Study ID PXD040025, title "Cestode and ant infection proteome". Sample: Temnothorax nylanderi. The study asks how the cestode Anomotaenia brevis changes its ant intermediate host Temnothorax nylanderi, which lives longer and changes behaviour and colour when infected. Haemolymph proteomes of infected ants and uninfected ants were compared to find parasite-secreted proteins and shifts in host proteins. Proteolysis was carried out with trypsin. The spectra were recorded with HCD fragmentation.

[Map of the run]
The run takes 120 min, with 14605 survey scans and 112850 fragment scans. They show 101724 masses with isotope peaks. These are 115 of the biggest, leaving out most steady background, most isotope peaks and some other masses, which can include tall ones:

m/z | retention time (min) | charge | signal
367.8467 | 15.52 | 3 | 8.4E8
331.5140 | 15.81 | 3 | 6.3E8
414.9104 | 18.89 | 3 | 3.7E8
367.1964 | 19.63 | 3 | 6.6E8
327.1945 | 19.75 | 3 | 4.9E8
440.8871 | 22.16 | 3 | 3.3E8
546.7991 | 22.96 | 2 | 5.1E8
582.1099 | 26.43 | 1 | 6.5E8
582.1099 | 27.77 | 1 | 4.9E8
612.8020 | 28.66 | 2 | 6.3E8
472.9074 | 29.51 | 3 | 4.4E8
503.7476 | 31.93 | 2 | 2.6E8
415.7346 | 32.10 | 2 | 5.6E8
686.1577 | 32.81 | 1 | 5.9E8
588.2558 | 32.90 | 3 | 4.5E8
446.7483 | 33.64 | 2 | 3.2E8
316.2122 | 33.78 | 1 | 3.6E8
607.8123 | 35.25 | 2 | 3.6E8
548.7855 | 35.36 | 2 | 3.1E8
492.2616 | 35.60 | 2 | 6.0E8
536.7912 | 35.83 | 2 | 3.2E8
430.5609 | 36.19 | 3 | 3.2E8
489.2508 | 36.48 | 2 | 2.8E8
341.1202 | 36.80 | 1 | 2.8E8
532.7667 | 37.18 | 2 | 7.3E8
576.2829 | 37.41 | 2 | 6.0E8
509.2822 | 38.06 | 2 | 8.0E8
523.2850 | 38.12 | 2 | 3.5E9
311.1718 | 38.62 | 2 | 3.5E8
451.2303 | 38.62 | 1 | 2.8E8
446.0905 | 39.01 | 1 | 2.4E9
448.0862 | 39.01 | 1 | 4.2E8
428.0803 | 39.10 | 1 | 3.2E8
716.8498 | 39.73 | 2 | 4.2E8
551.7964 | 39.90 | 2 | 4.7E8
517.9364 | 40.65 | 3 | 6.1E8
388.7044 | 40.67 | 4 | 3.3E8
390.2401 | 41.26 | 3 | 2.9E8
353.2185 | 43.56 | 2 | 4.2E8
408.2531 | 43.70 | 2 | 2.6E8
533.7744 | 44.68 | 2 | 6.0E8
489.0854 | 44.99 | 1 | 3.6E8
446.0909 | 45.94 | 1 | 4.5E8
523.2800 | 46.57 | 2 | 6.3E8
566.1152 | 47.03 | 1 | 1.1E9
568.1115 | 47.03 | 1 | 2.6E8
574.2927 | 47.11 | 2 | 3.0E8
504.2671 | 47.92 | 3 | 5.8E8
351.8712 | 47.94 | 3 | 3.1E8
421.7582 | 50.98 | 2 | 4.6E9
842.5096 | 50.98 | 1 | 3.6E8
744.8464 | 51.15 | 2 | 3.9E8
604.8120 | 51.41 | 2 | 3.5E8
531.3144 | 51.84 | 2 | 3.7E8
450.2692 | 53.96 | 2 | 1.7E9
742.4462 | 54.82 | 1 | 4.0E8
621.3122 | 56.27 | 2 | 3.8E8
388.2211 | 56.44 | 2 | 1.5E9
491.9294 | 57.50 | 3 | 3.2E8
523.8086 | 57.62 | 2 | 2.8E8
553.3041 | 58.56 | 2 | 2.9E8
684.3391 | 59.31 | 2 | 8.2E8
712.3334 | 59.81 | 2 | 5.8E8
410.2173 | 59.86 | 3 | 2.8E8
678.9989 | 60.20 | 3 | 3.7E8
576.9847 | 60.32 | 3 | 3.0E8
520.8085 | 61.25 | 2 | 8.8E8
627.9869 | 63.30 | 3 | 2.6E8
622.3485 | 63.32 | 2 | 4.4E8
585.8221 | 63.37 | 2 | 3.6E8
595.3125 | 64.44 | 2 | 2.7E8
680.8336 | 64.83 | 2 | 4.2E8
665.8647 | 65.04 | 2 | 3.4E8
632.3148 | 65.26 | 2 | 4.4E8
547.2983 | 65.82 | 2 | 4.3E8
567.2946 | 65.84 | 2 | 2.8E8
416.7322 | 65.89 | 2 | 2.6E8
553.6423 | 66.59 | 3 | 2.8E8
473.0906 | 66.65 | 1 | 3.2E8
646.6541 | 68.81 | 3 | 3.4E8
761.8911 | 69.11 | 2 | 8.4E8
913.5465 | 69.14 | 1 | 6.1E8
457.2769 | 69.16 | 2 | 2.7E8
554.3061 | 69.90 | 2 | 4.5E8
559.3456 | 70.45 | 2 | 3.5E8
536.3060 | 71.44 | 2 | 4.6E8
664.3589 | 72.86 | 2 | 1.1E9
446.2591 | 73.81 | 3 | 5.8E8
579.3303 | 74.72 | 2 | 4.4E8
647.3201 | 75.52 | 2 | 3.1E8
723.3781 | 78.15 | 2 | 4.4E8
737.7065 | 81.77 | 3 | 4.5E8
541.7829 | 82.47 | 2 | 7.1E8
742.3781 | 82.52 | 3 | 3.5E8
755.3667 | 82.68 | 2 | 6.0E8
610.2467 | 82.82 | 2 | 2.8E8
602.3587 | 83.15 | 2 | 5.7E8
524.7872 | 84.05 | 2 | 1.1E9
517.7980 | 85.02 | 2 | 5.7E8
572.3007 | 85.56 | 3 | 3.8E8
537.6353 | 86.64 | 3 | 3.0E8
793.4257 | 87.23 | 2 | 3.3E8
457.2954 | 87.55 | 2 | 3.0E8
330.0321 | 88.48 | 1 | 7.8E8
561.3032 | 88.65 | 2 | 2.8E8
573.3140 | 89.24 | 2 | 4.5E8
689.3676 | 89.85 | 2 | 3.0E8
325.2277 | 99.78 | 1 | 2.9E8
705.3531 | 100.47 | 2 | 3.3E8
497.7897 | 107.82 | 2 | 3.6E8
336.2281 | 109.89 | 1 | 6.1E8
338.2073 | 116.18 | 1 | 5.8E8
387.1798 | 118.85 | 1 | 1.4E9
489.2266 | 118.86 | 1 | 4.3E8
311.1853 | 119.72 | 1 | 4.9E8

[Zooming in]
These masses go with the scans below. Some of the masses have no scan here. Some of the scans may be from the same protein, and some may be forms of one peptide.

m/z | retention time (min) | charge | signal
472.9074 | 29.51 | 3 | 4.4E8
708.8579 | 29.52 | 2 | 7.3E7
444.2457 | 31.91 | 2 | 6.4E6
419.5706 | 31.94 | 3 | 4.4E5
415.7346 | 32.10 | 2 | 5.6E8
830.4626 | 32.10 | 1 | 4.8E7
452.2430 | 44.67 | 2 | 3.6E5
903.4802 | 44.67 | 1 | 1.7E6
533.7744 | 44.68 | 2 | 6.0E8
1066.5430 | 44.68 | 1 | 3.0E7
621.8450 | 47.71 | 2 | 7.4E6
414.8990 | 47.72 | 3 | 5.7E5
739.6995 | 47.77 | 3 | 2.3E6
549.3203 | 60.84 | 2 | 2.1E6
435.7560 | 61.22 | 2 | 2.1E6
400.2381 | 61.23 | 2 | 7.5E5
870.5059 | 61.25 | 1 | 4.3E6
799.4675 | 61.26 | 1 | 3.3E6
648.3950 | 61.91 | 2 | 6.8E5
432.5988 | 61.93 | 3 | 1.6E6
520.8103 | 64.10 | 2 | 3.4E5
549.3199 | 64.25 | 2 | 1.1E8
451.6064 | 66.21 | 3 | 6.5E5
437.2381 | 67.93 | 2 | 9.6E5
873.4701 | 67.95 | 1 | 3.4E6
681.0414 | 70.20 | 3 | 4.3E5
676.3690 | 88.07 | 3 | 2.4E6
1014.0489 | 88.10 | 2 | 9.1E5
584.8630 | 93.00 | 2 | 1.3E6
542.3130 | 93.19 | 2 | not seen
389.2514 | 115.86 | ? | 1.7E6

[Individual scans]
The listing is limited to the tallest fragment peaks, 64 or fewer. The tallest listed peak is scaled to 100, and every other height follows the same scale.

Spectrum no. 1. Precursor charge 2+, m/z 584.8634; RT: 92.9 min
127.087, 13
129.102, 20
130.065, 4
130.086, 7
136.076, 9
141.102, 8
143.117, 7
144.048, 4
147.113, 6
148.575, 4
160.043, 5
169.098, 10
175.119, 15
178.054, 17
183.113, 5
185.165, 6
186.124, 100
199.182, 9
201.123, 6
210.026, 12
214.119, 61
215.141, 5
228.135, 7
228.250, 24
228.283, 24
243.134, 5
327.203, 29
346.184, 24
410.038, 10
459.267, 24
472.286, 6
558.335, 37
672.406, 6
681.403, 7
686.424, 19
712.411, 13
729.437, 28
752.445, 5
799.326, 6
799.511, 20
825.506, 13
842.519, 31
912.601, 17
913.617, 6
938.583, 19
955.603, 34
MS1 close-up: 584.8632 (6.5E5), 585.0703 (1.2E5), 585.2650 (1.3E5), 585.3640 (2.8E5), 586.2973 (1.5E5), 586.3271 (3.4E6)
Assignments: y1 +R = 175.119, y3 +GN = 346.184, y4 +L = 459.267, y5 +V = 558.335, y6 +K[+43.0058] = 729.437, y7 +L = 842.519, y8 +L = 955.603, b2 +NV = 214.119, b3 +L = 327.203, y6-NH3 = 712.411, y8-NH3 = 938.583, a2 = 186.124
Sequences that fit: {"NVLLK[+43.0058]VLGNR": 0.90}

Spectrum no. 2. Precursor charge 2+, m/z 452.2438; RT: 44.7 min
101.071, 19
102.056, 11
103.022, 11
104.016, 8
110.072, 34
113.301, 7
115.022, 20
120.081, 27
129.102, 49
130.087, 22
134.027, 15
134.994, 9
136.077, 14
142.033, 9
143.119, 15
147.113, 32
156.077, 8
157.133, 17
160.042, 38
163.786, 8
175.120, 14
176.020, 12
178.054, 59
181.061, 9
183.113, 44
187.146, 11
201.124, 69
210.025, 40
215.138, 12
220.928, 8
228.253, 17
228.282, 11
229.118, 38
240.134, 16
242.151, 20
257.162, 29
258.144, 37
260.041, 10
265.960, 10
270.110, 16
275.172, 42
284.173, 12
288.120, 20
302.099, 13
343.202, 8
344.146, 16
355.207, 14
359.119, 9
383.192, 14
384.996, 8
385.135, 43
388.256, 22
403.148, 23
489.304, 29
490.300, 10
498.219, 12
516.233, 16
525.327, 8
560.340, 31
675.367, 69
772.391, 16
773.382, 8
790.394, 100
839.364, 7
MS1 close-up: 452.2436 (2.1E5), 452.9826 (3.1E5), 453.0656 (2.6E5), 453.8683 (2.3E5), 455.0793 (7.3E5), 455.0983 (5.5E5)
Assignments: y1 +K = 147.113, y2 +Q = 275.172, y3 +L = 388.256, y4 +T = 489.304, y5 +A = 560.340, y6 +D = 675.367, y7 +D = 790.394, b2 +LD = 229.118, b3 +D = 344.146, b5 +AT = 516.233, y1-H2O = 129.102, y1-NH3 = 130.087, y2-H2O = 257.162, y2-NH3 = 258.144, y7-H2O = 772.391, b5-H2O = 498.219, a2 = 201.124, internal DAT-H2O = 270.110, internal DAT = 288.120, internal DDA = 302.099, internal DDAT = 403.148, imm Q = 101.071
Sequences that fit: {"LDDATLQK": 0.99}

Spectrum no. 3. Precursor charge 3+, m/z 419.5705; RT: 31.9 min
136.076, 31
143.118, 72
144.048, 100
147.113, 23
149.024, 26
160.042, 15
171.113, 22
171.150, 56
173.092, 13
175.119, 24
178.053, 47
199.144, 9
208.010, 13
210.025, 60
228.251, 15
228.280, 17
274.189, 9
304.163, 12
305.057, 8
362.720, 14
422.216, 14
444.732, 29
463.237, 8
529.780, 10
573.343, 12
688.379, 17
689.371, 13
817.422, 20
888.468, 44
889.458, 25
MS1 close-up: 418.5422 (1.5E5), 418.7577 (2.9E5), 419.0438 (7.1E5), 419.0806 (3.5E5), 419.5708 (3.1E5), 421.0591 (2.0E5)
Assignments: y1 +R = 175.119, y2 +V = 274.189, y4 +K[+57.0215]N = 573.343, y5 +D = 688.379, y6 +E = 817.422, y7 +A = 888.468, y7 2+ = 444.732, y9 2+ +GI = 529.780, b2 +VV = 199.144, a2 = 171.150
Sequences that fit: {"VVGIAEDK[+57.0215]NVR": 0.60, "VVGIAED[+57.0215]KNVR": 0.10, "something else": 0.30}

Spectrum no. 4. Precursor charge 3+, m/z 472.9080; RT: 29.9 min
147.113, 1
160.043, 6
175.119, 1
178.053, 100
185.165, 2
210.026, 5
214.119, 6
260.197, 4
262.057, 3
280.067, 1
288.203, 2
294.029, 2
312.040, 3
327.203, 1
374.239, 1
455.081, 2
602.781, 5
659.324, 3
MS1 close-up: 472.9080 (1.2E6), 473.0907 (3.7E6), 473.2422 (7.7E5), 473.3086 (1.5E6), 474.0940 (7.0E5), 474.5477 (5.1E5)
Assignments: y1 +R = 175.119, y2 +I = 288.203, y10 2+ = 602.781, y11 2+ +L = 659.324, a2 = 185.165
Sequences that fit: {"VLGNREEDSEIR": 0.90}

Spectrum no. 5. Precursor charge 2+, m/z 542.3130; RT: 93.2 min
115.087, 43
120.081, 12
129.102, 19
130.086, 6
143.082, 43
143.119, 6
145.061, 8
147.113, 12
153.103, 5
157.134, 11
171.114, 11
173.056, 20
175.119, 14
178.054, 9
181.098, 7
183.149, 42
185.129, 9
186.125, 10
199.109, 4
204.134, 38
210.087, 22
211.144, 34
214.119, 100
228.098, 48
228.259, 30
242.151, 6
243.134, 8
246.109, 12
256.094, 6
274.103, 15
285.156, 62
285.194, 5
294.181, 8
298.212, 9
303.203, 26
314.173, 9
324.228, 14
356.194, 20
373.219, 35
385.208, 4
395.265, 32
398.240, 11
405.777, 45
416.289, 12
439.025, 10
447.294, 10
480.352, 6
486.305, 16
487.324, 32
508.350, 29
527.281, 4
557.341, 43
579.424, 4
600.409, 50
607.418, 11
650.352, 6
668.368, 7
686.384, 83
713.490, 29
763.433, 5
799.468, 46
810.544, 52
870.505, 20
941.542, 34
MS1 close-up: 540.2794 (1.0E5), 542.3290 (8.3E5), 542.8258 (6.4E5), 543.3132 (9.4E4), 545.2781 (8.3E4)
Assignments: y1 +R = 175.119, y3 +PT = 373.219, y4 +L = 486.305, y5 +A = 557.341, y6 +E = 686.384, y7 +I = 799.468, y8 +A = 870.505, y9 +A = 941.542, b1 +[+43.0058]-V = 143.082, b2 +A = 214.119, b3 +A = 285.156, b4 +I = 398.240, b5 +E = 527.281, y3-NH3 = 356.194, y6-H2O = 668.368, a1 = 115.087, a2 = 186.125, internal AI-CO = 157.134, internal PT-CO = 171.114, internal PT-H2O = 181.098, internal LP-CO = 183.149, internal AI = 185.129, internal PT = 199.109, internal LP = 211.144, internal IE = 243.134, internal AIE = 314.173, internal AAIE = 385.208
Sequences that fit: {"[+43.0058]-VAAIEALPTR": 0.90}

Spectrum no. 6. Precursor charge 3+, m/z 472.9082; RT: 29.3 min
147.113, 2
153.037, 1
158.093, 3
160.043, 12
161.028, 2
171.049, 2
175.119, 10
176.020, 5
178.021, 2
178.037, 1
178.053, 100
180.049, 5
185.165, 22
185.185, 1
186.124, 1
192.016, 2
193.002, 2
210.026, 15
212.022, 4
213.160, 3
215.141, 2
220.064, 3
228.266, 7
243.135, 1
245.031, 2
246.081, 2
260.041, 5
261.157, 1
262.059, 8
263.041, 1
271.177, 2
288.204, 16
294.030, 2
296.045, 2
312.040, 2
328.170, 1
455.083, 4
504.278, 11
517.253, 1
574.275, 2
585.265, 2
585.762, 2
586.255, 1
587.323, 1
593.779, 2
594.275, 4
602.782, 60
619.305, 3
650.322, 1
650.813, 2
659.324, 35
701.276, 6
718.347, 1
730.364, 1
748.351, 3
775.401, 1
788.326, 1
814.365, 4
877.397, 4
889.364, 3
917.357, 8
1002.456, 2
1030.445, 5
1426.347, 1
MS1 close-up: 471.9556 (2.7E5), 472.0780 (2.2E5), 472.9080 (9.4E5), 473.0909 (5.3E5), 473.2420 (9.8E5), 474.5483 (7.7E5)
The same precursor as scan 4. Shared peaks include scan 4's y1, y2, y10 2+ and y11 2+.
Assignments: y1 +R = 175.119, y2 +I = 288.204, y4 +SE = 504.278, y5 +D = 619.305, y6 +E = 748.351, y7 +E = 877.397, y8 2+ +R = 517.253, y9 2+ +N = 574.275, y10 2+ +G = 602.782, y11 2+ +L = 659.324, b2 +VL = 213.160, y1-NH3 = 158.093, y2-NH3 = 271.177, y10-H2O 2+ = 593.779, y10-NH3 2+ = 594.275, y11-H2O 2+ = 650.322, y11-NH3 2+ = 650.813, a2 = 185.165, internal EI-CO = 215.141, internal EI = 243.135
Sequences that fit: {"VLGNREEDSEIR": 0.99}

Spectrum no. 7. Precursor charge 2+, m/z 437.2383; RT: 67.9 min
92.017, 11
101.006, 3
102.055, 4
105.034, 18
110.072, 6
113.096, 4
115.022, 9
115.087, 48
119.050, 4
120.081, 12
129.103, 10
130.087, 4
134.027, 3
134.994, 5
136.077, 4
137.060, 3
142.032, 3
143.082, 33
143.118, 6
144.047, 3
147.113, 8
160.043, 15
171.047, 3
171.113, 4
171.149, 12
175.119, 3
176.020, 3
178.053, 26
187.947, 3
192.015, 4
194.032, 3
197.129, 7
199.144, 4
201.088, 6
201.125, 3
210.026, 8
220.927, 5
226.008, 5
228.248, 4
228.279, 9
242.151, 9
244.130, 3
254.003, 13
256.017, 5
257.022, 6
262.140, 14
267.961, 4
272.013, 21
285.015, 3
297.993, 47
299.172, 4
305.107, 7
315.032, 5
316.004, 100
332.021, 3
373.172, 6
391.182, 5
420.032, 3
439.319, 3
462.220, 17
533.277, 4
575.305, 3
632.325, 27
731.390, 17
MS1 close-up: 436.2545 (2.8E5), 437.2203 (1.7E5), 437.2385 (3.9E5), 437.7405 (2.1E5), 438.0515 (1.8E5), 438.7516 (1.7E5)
Assignments: y1 +K = 147.113, y2 +D = 262.140, y3 +E = 391.182, y4 +A = 462.220, y5 +I = 575.305, y6 +G = 632.325, y7 +V = 731.390, b1 +[+43.0058]-V = 143.082, b2 +V = 242.151, b3 +G = 299.172, y1-H2O = 129.103, y1-NH3 = 130.087, y2-H2O = 244.130, y3-H2O = 373.172, a1 = 115.087, imm E = 102.055
Sequences that fit: {"[+43.0058]-VVGIAEDK": 0.90}

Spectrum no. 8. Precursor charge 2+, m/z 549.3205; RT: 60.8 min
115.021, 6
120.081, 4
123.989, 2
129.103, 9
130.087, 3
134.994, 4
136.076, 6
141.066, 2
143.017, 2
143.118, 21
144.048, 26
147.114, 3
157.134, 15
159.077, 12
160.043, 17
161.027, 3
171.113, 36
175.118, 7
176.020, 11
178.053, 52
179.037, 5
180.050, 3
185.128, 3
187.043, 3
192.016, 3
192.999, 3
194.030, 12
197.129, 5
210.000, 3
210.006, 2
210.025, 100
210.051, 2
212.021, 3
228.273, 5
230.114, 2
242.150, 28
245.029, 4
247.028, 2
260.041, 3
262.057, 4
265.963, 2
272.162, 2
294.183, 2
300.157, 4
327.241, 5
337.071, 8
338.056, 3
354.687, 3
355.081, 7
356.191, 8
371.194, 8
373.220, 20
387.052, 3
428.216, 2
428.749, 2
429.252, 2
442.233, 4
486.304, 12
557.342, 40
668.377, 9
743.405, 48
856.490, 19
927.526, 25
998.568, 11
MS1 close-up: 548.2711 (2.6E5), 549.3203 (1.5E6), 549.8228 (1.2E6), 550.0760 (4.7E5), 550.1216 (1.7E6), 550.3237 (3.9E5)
Compared with scan 5, this peptide measures about 14.02 Da heavier. Recurring here: that scan's y1, y3, y4 and y5.
Assignments: y1 +R = 175.118, y3 +PT = 373.220, y4 +L = 486.304, y5 +A = 557.342, y6 +E[+57.0215] = 743.405, y7 +I = 856.490, y7 2+ = 428.749, y8 +A = 927.526, y9 +A = 998.568, b2 +VA = 171.113, b3 +A = 242.150, y3-NH3 = 356.191, a2 = 143.118, internal AI-CO = 157.134, internal AI = 185.128, internal IE[+57.0215]-CO = 272.162, internal IE[+57.0215] = 300.157, internal AIE[+57.0215] = 371.194, internal AAIE[+57.0215] = 442.233
Sequences that fit: {"VAAIE[+57.0215]ALPTR": 0.90}

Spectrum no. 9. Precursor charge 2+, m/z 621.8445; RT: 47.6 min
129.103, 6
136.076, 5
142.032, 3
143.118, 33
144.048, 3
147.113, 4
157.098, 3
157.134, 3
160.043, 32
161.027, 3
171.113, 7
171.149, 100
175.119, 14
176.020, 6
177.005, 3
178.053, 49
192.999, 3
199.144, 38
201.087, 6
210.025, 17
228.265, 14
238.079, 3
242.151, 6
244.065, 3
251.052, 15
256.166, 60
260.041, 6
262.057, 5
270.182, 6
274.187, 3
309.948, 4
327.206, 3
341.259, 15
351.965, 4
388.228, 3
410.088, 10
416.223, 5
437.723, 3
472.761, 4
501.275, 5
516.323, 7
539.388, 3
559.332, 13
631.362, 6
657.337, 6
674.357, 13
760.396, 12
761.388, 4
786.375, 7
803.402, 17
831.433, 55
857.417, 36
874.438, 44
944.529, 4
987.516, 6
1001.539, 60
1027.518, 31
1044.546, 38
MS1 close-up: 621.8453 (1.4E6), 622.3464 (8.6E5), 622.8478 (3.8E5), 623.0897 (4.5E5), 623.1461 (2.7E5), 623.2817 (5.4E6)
Assignments: y1 +R = 175.119, y2 +V = 274.187, y3 +N = 388.228, y4 +K[+43.0058] = 559.332, y5 +D = 674.357, y6 +E = 803.402, y7 +A = 874.438, y7 2+ = 437.723, y8 +I = 987.516, y9 +G = 1044.546, b2 +VV = 199.144, b3 +G = 256.166, y5-NH3 = 657.337, y6-NH3 = 786.375, y7-NH3 = 857.417, y9-NH3 = 1027.518, a2 = 171.149, internal VG-CO = 129.103, internal GI-CO = 143.118, internal VG = 157.098, internal GI = 171.113, internal AE = 201.087, internal GIA = 242.151, internal VGI = 270.182
Sequences that fit: {"VVGIAEDK[+43.0058]NVR": 0.90}

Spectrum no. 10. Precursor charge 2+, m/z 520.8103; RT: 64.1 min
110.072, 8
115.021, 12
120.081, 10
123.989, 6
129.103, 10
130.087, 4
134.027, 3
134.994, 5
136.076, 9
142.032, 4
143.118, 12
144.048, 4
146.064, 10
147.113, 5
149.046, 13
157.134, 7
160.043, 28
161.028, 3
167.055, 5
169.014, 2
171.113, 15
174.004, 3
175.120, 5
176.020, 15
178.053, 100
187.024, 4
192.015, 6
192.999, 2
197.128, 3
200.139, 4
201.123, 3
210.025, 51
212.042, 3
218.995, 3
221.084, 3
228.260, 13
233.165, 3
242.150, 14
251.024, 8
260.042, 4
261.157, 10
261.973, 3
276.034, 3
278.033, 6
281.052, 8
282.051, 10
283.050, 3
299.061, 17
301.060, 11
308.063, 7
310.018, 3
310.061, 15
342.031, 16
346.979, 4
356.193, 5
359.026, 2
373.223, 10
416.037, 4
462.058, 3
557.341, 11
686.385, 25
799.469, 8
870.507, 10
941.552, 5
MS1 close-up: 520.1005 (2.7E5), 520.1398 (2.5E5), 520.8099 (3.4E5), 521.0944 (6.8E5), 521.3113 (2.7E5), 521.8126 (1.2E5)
Against scan 8, the neutral mass is about 57.02 Da lighter. Recurring here: scan 8's b2, b3, y1, y3 and y5. Moved by the same mass: that scan's y6 to 686.385, y7 to 799.469, y8 to 870.507, y9 to 941.552.
Assignments: y1 +R = 175.120, y3 +PT = 373.223, y5 +AL = 557.341, y6 +E = 686.385, y7 +I = 799.469, y8 +A = 870.507, y9 +A = 941.552, b2 +VA = 171.113, b3 +A = 242.150, y3-NH3 = 356.193, a2 = 143.118
Sequences that fit: {"VAAIEALPTR": 0.99}

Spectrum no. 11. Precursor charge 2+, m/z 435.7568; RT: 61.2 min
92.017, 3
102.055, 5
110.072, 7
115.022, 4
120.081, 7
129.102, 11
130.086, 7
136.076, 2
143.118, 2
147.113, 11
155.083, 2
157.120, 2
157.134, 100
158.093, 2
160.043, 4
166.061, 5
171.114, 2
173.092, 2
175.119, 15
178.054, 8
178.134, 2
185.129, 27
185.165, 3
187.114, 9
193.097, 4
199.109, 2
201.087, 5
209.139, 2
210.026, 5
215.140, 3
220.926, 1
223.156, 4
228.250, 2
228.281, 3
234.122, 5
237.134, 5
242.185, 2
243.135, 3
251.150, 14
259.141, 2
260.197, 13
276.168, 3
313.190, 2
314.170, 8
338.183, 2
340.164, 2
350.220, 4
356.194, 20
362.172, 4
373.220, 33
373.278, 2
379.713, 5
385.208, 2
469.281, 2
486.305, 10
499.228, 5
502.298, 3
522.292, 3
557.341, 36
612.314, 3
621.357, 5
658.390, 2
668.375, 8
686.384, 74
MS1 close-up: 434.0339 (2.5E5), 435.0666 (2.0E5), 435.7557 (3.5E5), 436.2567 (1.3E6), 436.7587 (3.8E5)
Against scan 10, the neutral mass is about 170.11 Da lighter. Recurring here: scan 10's y1, y3, y5 and y6.
Assignments: y1 +R = 175.119, y2 +T = 276.168, y3 +P = 373.220, y4 +L = 486.305, y5 +A = 557.341, y6 +E = 686.384, b2 +AI = 185.129, b3 +E = 314.170, b4 +A = 385.208, y1-NH3 = 158.093, y2-NH3 = 259.141, y3-NH3 = 356.194, y4-NH3 = 469.281, y6-H2O = 668.375, a2 = 157.134, internal PT-CO = 171.114, internal EA-CO = 173.092, internal PT = 199.109, internal EA = 201.087, internal IE-CO = 215.140, internal IE = 243.135, imm E = 102.055
Sequences that fit: {"AIEALPTR": 0.99}

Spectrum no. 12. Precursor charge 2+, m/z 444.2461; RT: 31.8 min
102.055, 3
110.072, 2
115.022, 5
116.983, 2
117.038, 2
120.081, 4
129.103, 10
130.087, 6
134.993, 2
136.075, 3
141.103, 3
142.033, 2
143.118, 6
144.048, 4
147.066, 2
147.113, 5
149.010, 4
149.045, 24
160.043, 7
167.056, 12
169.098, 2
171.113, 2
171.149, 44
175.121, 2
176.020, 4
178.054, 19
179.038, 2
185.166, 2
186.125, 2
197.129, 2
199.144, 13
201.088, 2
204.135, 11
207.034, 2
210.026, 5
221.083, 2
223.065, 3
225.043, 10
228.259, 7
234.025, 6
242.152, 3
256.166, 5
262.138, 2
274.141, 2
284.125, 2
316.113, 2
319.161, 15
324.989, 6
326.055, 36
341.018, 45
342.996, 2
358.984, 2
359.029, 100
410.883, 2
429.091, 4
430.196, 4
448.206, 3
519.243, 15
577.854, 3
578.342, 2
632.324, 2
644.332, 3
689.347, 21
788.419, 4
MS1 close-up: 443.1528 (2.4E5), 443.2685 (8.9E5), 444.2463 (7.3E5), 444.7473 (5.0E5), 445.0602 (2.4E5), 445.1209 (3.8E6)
Against scan 9, the neutral mass is about 355.20 Da lighter. Shared peaks include scan 9's b2 and b3. Shifted by that mass: that scan's y5 to 319.161 (y2 here), y6 to 448.206 (y3 here), y7 to 519.243 (y4 here), y8 to 632.324 (y5 here), y9 to 689.347 (y6 here).
Assignments: y1 +K = 147.113, y2 +D[+57.0215] = 319.161, y3 +E = 448.206, y4 +A = 519.243, y5 +I = 632.324, y6 +G = 689.347, y7 +V = 788.419, b2 +VV = 199.144, b3 +G = 256.166, y1-H2O = 129.103, y1-NH3 = 130.087, y3-H2O = 430.196, a2 = 171.149, internal GIA = 242.152, imm E = 102.055
Sequences that fit: {"VVGIAED[+57.0215]K": 0.65, "VVGIAE[+57.0215]DK": 0.10, "something else": 0.25}

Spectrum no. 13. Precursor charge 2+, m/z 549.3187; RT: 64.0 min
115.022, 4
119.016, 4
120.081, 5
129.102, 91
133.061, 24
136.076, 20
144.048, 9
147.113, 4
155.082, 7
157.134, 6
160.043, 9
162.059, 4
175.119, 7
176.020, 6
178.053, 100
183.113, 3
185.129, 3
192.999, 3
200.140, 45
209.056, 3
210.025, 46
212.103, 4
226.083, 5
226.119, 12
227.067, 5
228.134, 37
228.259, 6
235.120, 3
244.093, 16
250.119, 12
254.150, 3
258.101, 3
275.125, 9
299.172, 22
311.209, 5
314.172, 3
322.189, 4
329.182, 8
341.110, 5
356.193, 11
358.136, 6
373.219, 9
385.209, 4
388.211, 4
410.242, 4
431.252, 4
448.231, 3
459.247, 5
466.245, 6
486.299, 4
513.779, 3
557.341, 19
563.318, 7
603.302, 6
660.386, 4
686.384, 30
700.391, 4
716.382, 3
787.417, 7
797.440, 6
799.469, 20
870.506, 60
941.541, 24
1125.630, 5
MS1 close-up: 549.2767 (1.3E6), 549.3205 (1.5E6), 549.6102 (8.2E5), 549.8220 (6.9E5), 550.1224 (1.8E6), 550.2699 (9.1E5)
Same precursor as scan 8, but 3 min later. A modification may sit on another residue here, which would move the fragments between the two sites. The peaks in common include that scan's y1, y3, y4 and y5.
Assignments: y1 +R = 175.119, y3 +PT = 373.219, y4 +L = 486.299, y5 +A = 557.341, y6 +E = 686.384, y7 +I = 799.469, y8 +A = 870.506, y9 +A = 941.541, b2 +[+57.0215]-VA = 228.134, b3 +A = 299.172, y3-NH3 = 356.193, a1 = 129.102, a2 = 200.140, internal AI-CO = 157.134, internal AI = 185.129, internal AIE = 314.172, internal AAIE = 385.209
Sequences that fit: {"[+57.0215]-VAAIEALPTR": 0.80, "something else": 0.20}

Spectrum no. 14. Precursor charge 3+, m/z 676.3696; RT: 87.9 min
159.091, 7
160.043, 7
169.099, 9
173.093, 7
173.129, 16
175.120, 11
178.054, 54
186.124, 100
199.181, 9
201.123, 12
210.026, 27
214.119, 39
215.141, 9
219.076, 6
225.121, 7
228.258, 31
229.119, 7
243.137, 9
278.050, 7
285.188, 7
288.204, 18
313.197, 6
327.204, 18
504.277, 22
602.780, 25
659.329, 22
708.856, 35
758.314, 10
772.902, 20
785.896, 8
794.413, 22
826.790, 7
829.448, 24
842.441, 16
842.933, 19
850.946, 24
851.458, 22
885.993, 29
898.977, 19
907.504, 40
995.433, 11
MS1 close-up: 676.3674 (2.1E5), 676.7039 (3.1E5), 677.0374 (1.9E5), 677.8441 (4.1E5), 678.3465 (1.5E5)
Against scan 1, this peptide measures about 858.37 Da heavier. Recurring here: scan 1's b2, b3 and y1.
Assignments: y1 +R = 175.120, y2 +I = 288.204, y4 +SE = 504.277, y10 2+ = 602.780, y11 2+ +L = 659.329, y12 2+ +V = 708.856, y13 2+ +K[+43.0058] = 794.413, y14 2+ +L = 850.946, y15 2+ +L = 907.504, b2 +NV = 214.119, b3 +L = 327.204, y13-NH3 2+ = 785.896, y14-NH3 2+ = 842.441, y15-NH3 2+ = 898.977, a2 = 186.124, internal EI-CO = 215.141, internal EI = 243.137
Sequences that fit: {"NVLLK[+43.0058]VLGNREEDSEIR": 0.90}

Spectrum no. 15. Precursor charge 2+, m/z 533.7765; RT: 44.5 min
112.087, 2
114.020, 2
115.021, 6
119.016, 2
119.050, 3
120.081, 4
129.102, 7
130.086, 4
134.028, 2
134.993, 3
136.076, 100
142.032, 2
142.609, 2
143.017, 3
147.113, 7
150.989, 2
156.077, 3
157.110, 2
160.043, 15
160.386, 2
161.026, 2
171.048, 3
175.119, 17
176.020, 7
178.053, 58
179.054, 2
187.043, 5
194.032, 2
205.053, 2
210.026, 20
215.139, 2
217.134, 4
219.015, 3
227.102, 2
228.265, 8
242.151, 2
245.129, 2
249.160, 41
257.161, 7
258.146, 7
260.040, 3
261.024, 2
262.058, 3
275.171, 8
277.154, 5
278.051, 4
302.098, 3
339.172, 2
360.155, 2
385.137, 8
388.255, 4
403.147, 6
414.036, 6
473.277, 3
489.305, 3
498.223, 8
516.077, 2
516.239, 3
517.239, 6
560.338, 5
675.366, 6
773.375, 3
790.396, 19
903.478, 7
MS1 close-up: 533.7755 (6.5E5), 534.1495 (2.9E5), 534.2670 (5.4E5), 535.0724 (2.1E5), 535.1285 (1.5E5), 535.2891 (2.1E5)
Relative to scan 2, the neutral mass is about 163.07 Da heavier. The two peak together, so the shorter may have broken off the longer in the ion source. The peaks in common include scan 2's y1, y2, y3, y4, y5, y6 and y7.
Assignments: y1 +K = 147.113, y2 +Q = 275.171, y3 +L = 388.255, y4 +T = 489.305, y5 +A = 560.338, y6 +D = 675.366, y7 +D = 790.396, y8 +L = 903.478, b2 +YL = 277.154, y1-H2O = 129.102, y1-NH3 = 130.086, y2-H2O = 257.161, y2-NH3 = 258.146, a2 = 249.160, internal TL = 215.139, internal LQ = 242.151, internal DDA = 302.098, internal DDAT = 403.147, imm Y = 136.076
Sequences that fit: {"YLDDATLQK": 0.99}

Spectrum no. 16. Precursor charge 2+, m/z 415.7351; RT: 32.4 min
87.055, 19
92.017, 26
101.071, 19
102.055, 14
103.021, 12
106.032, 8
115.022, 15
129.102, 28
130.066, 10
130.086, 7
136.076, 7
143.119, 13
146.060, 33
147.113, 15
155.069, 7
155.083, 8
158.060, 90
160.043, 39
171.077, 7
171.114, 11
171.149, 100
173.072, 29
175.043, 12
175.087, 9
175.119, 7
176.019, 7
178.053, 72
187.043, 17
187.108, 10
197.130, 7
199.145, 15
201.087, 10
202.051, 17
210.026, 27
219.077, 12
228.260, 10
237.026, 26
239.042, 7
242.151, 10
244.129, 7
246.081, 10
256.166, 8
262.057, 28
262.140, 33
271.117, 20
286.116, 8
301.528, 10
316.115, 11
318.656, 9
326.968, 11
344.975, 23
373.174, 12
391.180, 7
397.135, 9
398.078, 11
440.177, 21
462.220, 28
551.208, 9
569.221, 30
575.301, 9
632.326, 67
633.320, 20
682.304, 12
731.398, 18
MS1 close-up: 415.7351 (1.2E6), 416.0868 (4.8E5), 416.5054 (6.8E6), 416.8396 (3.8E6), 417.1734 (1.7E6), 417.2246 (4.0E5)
Against scan 7, the neutral mass is about 43.01 Da lighter. Recurring here: that scan's y1, y2, y3, y4, y5, y6 and y7. Moved by the same mass: that scan's b2 to 199.145, b3 to 256.166.
Assignments: y1 +K = 147.113, y2 +D = 262.140, y3 +E = 391.180, y4 +A = 462.220, y5 +I = 575.301, y6 +G = 632.326, y7 +V = 731.398, b2 +VV = 199.145, b3 +G = 256.166, y1-H2O = 129.102, y1-NH3 = 130.086, y2-H2O = 244.129, y3-H2O = 373.174, a2 = 171.149, internal GIA = 242.151, internal AED = 316.115, imm E = 102.055
Sequences that fit: {"VVGIAEDK": 0.99}

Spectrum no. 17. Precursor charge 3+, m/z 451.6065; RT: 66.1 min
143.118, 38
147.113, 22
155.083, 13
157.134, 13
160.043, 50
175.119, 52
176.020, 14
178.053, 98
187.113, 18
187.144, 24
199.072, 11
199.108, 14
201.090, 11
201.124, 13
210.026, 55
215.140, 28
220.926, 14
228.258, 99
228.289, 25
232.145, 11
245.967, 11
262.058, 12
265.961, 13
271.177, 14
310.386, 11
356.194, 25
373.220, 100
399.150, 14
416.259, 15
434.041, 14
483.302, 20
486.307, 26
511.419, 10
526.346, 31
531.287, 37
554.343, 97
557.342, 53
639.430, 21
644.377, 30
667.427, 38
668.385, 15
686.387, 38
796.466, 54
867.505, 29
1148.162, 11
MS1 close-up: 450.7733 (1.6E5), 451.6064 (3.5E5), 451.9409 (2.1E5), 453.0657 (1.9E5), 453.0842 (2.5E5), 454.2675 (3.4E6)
Relative to scan 8, the neutral mass is about 255.17 Da heavier. The peaks in common include scan 8's y1, y3, y4 and y5.
Assignments: y1 +R = 175.119, y3 +PT = 373.220, y3 2+ = 187.113, y4 +L = 486.307, y5 +A = 557.342, y6 +E = 686.387, b4 = 483.302, b5 +A = 554.343, b6 +I = 667.427, b7 +E = 796.466, b8 +A = 867.505, y3-NH3 = 356.194, a5 = 526.346, a6 = 639.430, internal PT = 199.108
Sequences that fit: {"[+57.0215]-VRVAAIEALPTR": 0.50, "something else": 0.50}

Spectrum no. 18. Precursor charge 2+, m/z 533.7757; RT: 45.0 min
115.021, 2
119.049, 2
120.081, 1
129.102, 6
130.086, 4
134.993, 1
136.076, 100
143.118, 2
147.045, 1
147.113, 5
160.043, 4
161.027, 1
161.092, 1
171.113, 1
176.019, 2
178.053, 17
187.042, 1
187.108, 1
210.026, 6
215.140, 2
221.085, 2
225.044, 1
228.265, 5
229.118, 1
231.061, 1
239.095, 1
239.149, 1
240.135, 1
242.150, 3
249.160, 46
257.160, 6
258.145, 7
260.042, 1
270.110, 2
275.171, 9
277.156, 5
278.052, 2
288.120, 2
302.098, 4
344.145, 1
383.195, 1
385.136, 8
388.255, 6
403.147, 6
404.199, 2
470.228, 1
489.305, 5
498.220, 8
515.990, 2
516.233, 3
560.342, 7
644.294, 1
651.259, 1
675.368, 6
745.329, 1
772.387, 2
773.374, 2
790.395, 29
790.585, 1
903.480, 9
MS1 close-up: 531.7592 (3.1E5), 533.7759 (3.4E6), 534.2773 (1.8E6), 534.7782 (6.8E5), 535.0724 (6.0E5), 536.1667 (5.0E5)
The same precursor as scan 15. The peaks in common include that scan's y1, y2, y3, y4, y5, y6, y7 and y8.
Assignments: y1 +K = 147.113, y2 +Q = 275.171, y3 +L = 388.255, y4 +T = 489.305, y5 +A = 560.342, y6 +D = 675.368, y7 +D = 790.395, y8 +L = 903.480, b2 +YL = 277.156, y1-H2O = 129.102, y1-NH3 = 130.086, y2-H2O = 257.160, y2-NH3 = 258.145, y7-H2O = 772.387, y7-NH3 = 773.374, a2 = 249.160, internal TL = 215.140, internal LD = 229.118, internal DD = 231.061, internal LQ = 242.150, internal DAT-H2O = 270.110, internal DAT = 288.120, internal DDA = 302.098, internal LDD = 344.145, internal DDAT = 403.147, imm Y = 136.076
Sequences that fit: {"YLDDATLQK": 0.99}

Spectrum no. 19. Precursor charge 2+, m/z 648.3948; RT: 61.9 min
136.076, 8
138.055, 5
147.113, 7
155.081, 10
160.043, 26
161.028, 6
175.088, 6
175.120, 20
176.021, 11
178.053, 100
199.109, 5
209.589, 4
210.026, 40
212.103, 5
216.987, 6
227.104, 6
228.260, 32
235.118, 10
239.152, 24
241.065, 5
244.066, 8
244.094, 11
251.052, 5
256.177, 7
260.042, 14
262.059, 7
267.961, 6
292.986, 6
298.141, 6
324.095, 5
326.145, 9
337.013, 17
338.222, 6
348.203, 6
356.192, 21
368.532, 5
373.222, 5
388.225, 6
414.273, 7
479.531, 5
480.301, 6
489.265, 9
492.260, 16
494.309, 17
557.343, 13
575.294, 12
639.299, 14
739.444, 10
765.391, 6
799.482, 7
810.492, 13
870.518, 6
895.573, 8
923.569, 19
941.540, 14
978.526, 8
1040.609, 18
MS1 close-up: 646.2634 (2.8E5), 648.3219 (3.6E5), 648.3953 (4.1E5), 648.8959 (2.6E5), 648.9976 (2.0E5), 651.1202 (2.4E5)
Relative to scan 8, the neutral mass is about 198.15 Da heavier. Shared peaks include scan 8's y1, y3 and y5. Moved by the same mass: that scan's y6 to 941.540 (y9 here).
Assignments: y1 +R = 175.120, y3 +PT = 373.222, y5 +AL = 557.343, y7 +IE = 799.482, y8 +A = 870.518, y9 +A = 941.540, y10 +V = 1040.609, b2 +VR = 256.177, b7 = 739.444, b8 +A = 810.492, b9 +L = 923.569, y3-NH3 = 356.192, b2-NH3 = 239.152, b3-NH3 = 338.222, b5-NH3 = 480.301, a9 = 895.573
Sequences that fit: {"VRVAAIEALPTR": 0.99}

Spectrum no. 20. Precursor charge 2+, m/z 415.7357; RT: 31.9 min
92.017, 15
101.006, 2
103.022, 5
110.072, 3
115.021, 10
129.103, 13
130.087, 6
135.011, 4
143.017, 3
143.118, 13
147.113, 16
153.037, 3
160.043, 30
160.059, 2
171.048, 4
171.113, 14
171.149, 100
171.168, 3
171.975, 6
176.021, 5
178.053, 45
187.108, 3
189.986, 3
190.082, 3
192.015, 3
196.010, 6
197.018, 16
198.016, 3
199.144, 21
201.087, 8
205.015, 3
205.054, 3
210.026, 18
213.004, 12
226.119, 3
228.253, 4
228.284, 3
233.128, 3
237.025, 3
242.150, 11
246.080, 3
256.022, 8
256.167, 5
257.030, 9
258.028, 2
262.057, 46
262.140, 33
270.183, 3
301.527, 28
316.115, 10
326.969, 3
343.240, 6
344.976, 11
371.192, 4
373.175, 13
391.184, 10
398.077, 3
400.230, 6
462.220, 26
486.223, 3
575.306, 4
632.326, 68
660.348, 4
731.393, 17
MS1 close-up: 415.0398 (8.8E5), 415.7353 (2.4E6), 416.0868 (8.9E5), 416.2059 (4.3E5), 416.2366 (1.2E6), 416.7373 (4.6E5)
Same precursor as scan 16. Shared peaks include that scan's b3, y1, y2, y3, y4, y5, y6 and y7.
Assignments: y1 +K = 147.113, y2 +D = 262.140, y3 +E = 391.184, y4 +A = 462.220, y5 +I = 575.306, y6 +G = 632.326, y7 +V = 731.393, b2 +VV = 199.144, b3 +G = 256.167, y1-H2O = 129.103, y1-NH3 = 130.087, y3-H2O = 373.175, a2 = 171.149, internal GI-CO = 143.118, internal GI = 171.113, internal AE = 201.087, internal GIA = 242.150, internal VGI = 270.183, internal AED = 316.115, internal GIAE = 371.192
Sequences that fit: {"VVGIAEDK": 0.99}

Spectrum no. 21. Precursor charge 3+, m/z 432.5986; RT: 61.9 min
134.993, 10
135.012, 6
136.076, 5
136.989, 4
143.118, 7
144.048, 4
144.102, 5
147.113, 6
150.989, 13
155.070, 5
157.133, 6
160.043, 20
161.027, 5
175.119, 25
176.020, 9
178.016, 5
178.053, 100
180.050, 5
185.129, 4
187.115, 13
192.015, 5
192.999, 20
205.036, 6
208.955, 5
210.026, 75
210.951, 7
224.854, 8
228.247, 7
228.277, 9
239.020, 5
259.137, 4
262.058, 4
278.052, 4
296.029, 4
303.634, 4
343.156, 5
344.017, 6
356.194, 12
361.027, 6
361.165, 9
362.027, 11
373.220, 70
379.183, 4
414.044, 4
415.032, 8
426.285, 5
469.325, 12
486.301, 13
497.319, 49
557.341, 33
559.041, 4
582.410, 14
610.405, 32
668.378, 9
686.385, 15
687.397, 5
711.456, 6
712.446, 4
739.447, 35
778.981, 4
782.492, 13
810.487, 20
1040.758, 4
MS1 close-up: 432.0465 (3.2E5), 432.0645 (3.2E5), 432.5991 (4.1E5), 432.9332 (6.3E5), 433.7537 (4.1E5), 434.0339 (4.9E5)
Same neutral mass as scan 19, at another charge and at about the same time. The peaks in common include scan 19's b7, b8, y1, y3 and y5.
Assignments: y1 +R = 175.119, y3 +PT = 373.220, y3 2+ = 187.115, y4 +L = 486.301, y5 +A = 557.341, y6 +E = 686.385, b4 = 426.285, b5 +A = 497.319, b6 +I = 610.405, b7 +E = 739.447, b8 +A = 810.487, y2-NH3 = 259.137, y3-NH3 = 356.194, y6-H2O = 668.378, a5 = 469.325, a6 = 582.410, a7 = 711.456, a8 = 782.492, internal AI-CO = 157.133, internal AI = 185.129
Sequences that fit: {"VRVAAIEALPTR": 0.99}

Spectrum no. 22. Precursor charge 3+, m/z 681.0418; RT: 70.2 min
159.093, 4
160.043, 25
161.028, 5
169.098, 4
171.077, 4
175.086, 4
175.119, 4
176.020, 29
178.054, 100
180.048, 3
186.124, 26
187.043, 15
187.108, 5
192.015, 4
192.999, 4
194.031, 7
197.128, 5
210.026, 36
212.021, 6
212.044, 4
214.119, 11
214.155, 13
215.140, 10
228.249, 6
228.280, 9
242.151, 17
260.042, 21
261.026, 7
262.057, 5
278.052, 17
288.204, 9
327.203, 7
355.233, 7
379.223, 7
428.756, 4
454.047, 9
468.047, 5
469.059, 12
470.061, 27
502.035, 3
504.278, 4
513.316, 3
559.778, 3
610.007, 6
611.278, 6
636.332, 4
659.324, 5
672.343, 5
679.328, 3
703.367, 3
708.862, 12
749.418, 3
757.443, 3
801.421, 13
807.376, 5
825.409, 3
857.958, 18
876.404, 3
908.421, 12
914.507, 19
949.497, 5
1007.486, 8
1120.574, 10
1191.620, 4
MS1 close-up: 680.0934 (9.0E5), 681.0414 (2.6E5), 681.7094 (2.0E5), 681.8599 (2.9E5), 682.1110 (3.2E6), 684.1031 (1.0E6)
Against scan 14, this peptide measures about 14.02 Da heavier. Recurring here: that scan's b2, b3, y1, y2, y4, y11 2+ and y12 2+. Moved by the same mass, divided by the ion's charge: scan 14's y13 2+ to 801.421, y14 2+ to 857.958, y15 2+ to 914.507.
Assignments: y1 +R = 175.119, y2 +I = 288.204, y4 +SE = 504.278, y11 2+ = 659.324, y12 2+ +V = 708.862, y13 2+ +K[+57.0215] = 801.421, y14 2+ +L = 857.958, y15 2+ +L = 914.507, y15 3+ = 610.007, b2 +NV = 214.119, b3 +L = 327.203, a2 = 186.124
Sequences that fit: {"NVLLK[+57.0215]VLGNREEDSEIR": 0.90}

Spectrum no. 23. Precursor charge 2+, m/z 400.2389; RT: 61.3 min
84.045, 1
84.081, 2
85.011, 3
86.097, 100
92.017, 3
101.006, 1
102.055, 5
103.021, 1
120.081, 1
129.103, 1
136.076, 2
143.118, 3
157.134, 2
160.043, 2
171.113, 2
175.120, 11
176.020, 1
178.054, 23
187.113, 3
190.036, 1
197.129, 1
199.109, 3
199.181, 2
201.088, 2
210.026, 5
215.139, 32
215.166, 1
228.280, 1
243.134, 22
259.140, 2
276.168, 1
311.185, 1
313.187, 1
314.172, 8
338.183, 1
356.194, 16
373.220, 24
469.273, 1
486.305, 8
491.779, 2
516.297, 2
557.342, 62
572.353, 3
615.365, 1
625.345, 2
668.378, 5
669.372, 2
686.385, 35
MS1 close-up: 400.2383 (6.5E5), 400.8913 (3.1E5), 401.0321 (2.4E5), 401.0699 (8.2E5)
Against scan 11, the neutral mass is about 71.04 Da lighter. The two peak together, so the shorter may have broken off the longer in the ion source. Recurring here: that scan's y1, y2, y3, y4, y5 and y6. Shifted by that mass: that scan's b3 to 243.134 (b2 here), b4 to 314.172 (b3 here).
Assignments: y1 +R = 175.120, y2 +T = 276.168, y3 +P = 373.220, y4 +L = 486.305, y5 +A = 557.342, y6 +E = 686.385, b2 +IE = 243.134, b3 +A = 314.172, y2-NH3 = 259.140, y3-NH3 = 356.194, y4-NH3 = 469.273, y6-H2O = 668.378, a2 = 215.139, internal PT-CO = 171.113, internal PT = 199.109, internal EA = 201.088, imm E-H2O = 84.045, imm L/I = 86.097, imm E = 102.055
Sequences that fit: {"IEALPTR": 0.99}

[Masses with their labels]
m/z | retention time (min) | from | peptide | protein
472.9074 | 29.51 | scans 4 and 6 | VLGNREEDSEIR | Apolipophorins (A0A4S2KSG0)
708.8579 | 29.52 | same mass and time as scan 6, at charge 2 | VLGNREEDSEIR | Apolipophorins (A0A4S2KSG0)
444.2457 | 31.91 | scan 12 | VVGIAED[+57.0215]K (uncertain) | Apolipophorins (A0A4S2KSG0), if the peptide is right
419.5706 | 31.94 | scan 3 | VVGIAEDK[+57.0215]NVR (uncertain) | Apolipophorins (A0A4S2KSG0), if the peptide is right
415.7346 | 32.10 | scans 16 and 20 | VVGIAEDK | Apolipophorins (A0A4S2KSG0)
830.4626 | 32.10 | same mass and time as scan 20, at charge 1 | VVGIAEDK | Apolipophorins (A0A4S2KSG0)
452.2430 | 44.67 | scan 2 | LDDATLQK | Apolipophorins (A0A4S2KSG0)
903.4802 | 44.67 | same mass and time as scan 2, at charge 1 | LDDATLQK | Apolipophorins (A0A4S2KSG0)
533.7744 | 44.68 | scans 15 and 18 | YLDDATLQK | Apolipophorins (A0A4S2KSG0)
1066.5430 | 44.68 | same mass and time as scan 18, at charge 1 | YLDDATLQK | Apolipophorins (A0A4S2KSG0)
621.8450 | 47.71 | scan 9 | VVGIAEDK[+43.0058]NVR | Apolipophorins (A0A4S2KSG0)
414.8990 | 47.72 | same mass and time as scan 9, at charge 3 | VVGIAEDK[+43.0058]NVR | Apolipophorins (A0A4S2KSG0)
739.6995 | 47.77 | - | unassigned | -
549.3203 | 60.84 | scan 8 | VAAIE[+57.0215]ALPTR | Apolipophorins (A0A4S2KSG0)
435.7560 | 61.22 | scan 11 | AIEALPTR | Apolipophorins (A0A4S2KSG0)
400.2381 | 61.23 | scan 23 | IEALPTR | Apolipophorins (A0A4S2KSG0)
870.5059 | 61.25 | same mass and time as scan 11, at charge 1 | AIEALPTR | Apolipophorins (A0A4S2KSG0)
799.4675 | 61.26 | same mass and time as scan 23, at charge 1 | IEALPTR | Apolipophorins (A0A4S2KSG0)
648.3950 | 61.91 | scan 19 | VRVAAIEALPTR | Apolipophorins (A0A4S2KSG0)
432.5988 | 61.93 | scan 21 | VRVAAIEALPTR | Apolipophorins (A0A4S2KSG0)
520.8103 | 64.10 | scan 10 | VAAIEALPTR | Apolipophorins (A0A4S2KSG0)
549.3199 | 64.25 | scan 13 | [+57.0215]-VAAIEALPTR (uncertain) | Apolipophorins (A0A4S2KSG0), if the peptide is right
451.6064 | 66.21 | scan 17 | [+57.0215]-VRVAAIEALPTR (uncertain) | Apolipophorins (A0A4S2KSG0), if the peptide is right
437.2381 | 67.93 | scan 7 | [+43.0058]-VVGIAEDK | Apolipophorins (A0A4S2KSG0)
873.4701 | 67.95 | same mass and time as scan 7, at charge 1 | [+43.0058]-VVGIAEDK | Apolipophorins (A0A4S2KSG0)
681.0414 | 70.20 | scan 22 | NVLLK[+57.0215]VLGNREEDSEIR | Apolipophorins (A0A4S2KSG0)
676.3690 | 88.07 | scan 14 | NVLLK[+43.0058]VLGNREEDSEIR | Apolipophorins (A0A4S2KSG0)
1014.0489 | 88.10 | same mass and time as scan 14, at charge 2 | NVLLK[+43.0058]VLGNREEDSEIR | Apolipophorins (A0A4S2KSG0)
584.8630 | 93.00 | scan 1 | NVLLK[+43.0058]VLGNR | Apolipophorins (A0A4S2KSG0)
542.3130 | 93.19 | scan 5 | [+43.0058]-VAAIEALPTR | Apolipophorins (A0A4S2KSG0)
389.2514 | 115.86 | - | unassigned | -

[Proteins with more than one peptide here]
- Scans 1, 2, 4, 5, 6, 7, 8, 9, 10, 11, 14, 15, 16, 18, 19, 20, 21, 22 and 23: 11 peptides of Apolipophorins (DBV15_00558, A0A4S2KSG0, Temnothorax longispinosus). These scans cover residues 531-550, 553-564 and 571-587 of its 3437 residues. Scans 3, 12, 13 and 17 may belong here too.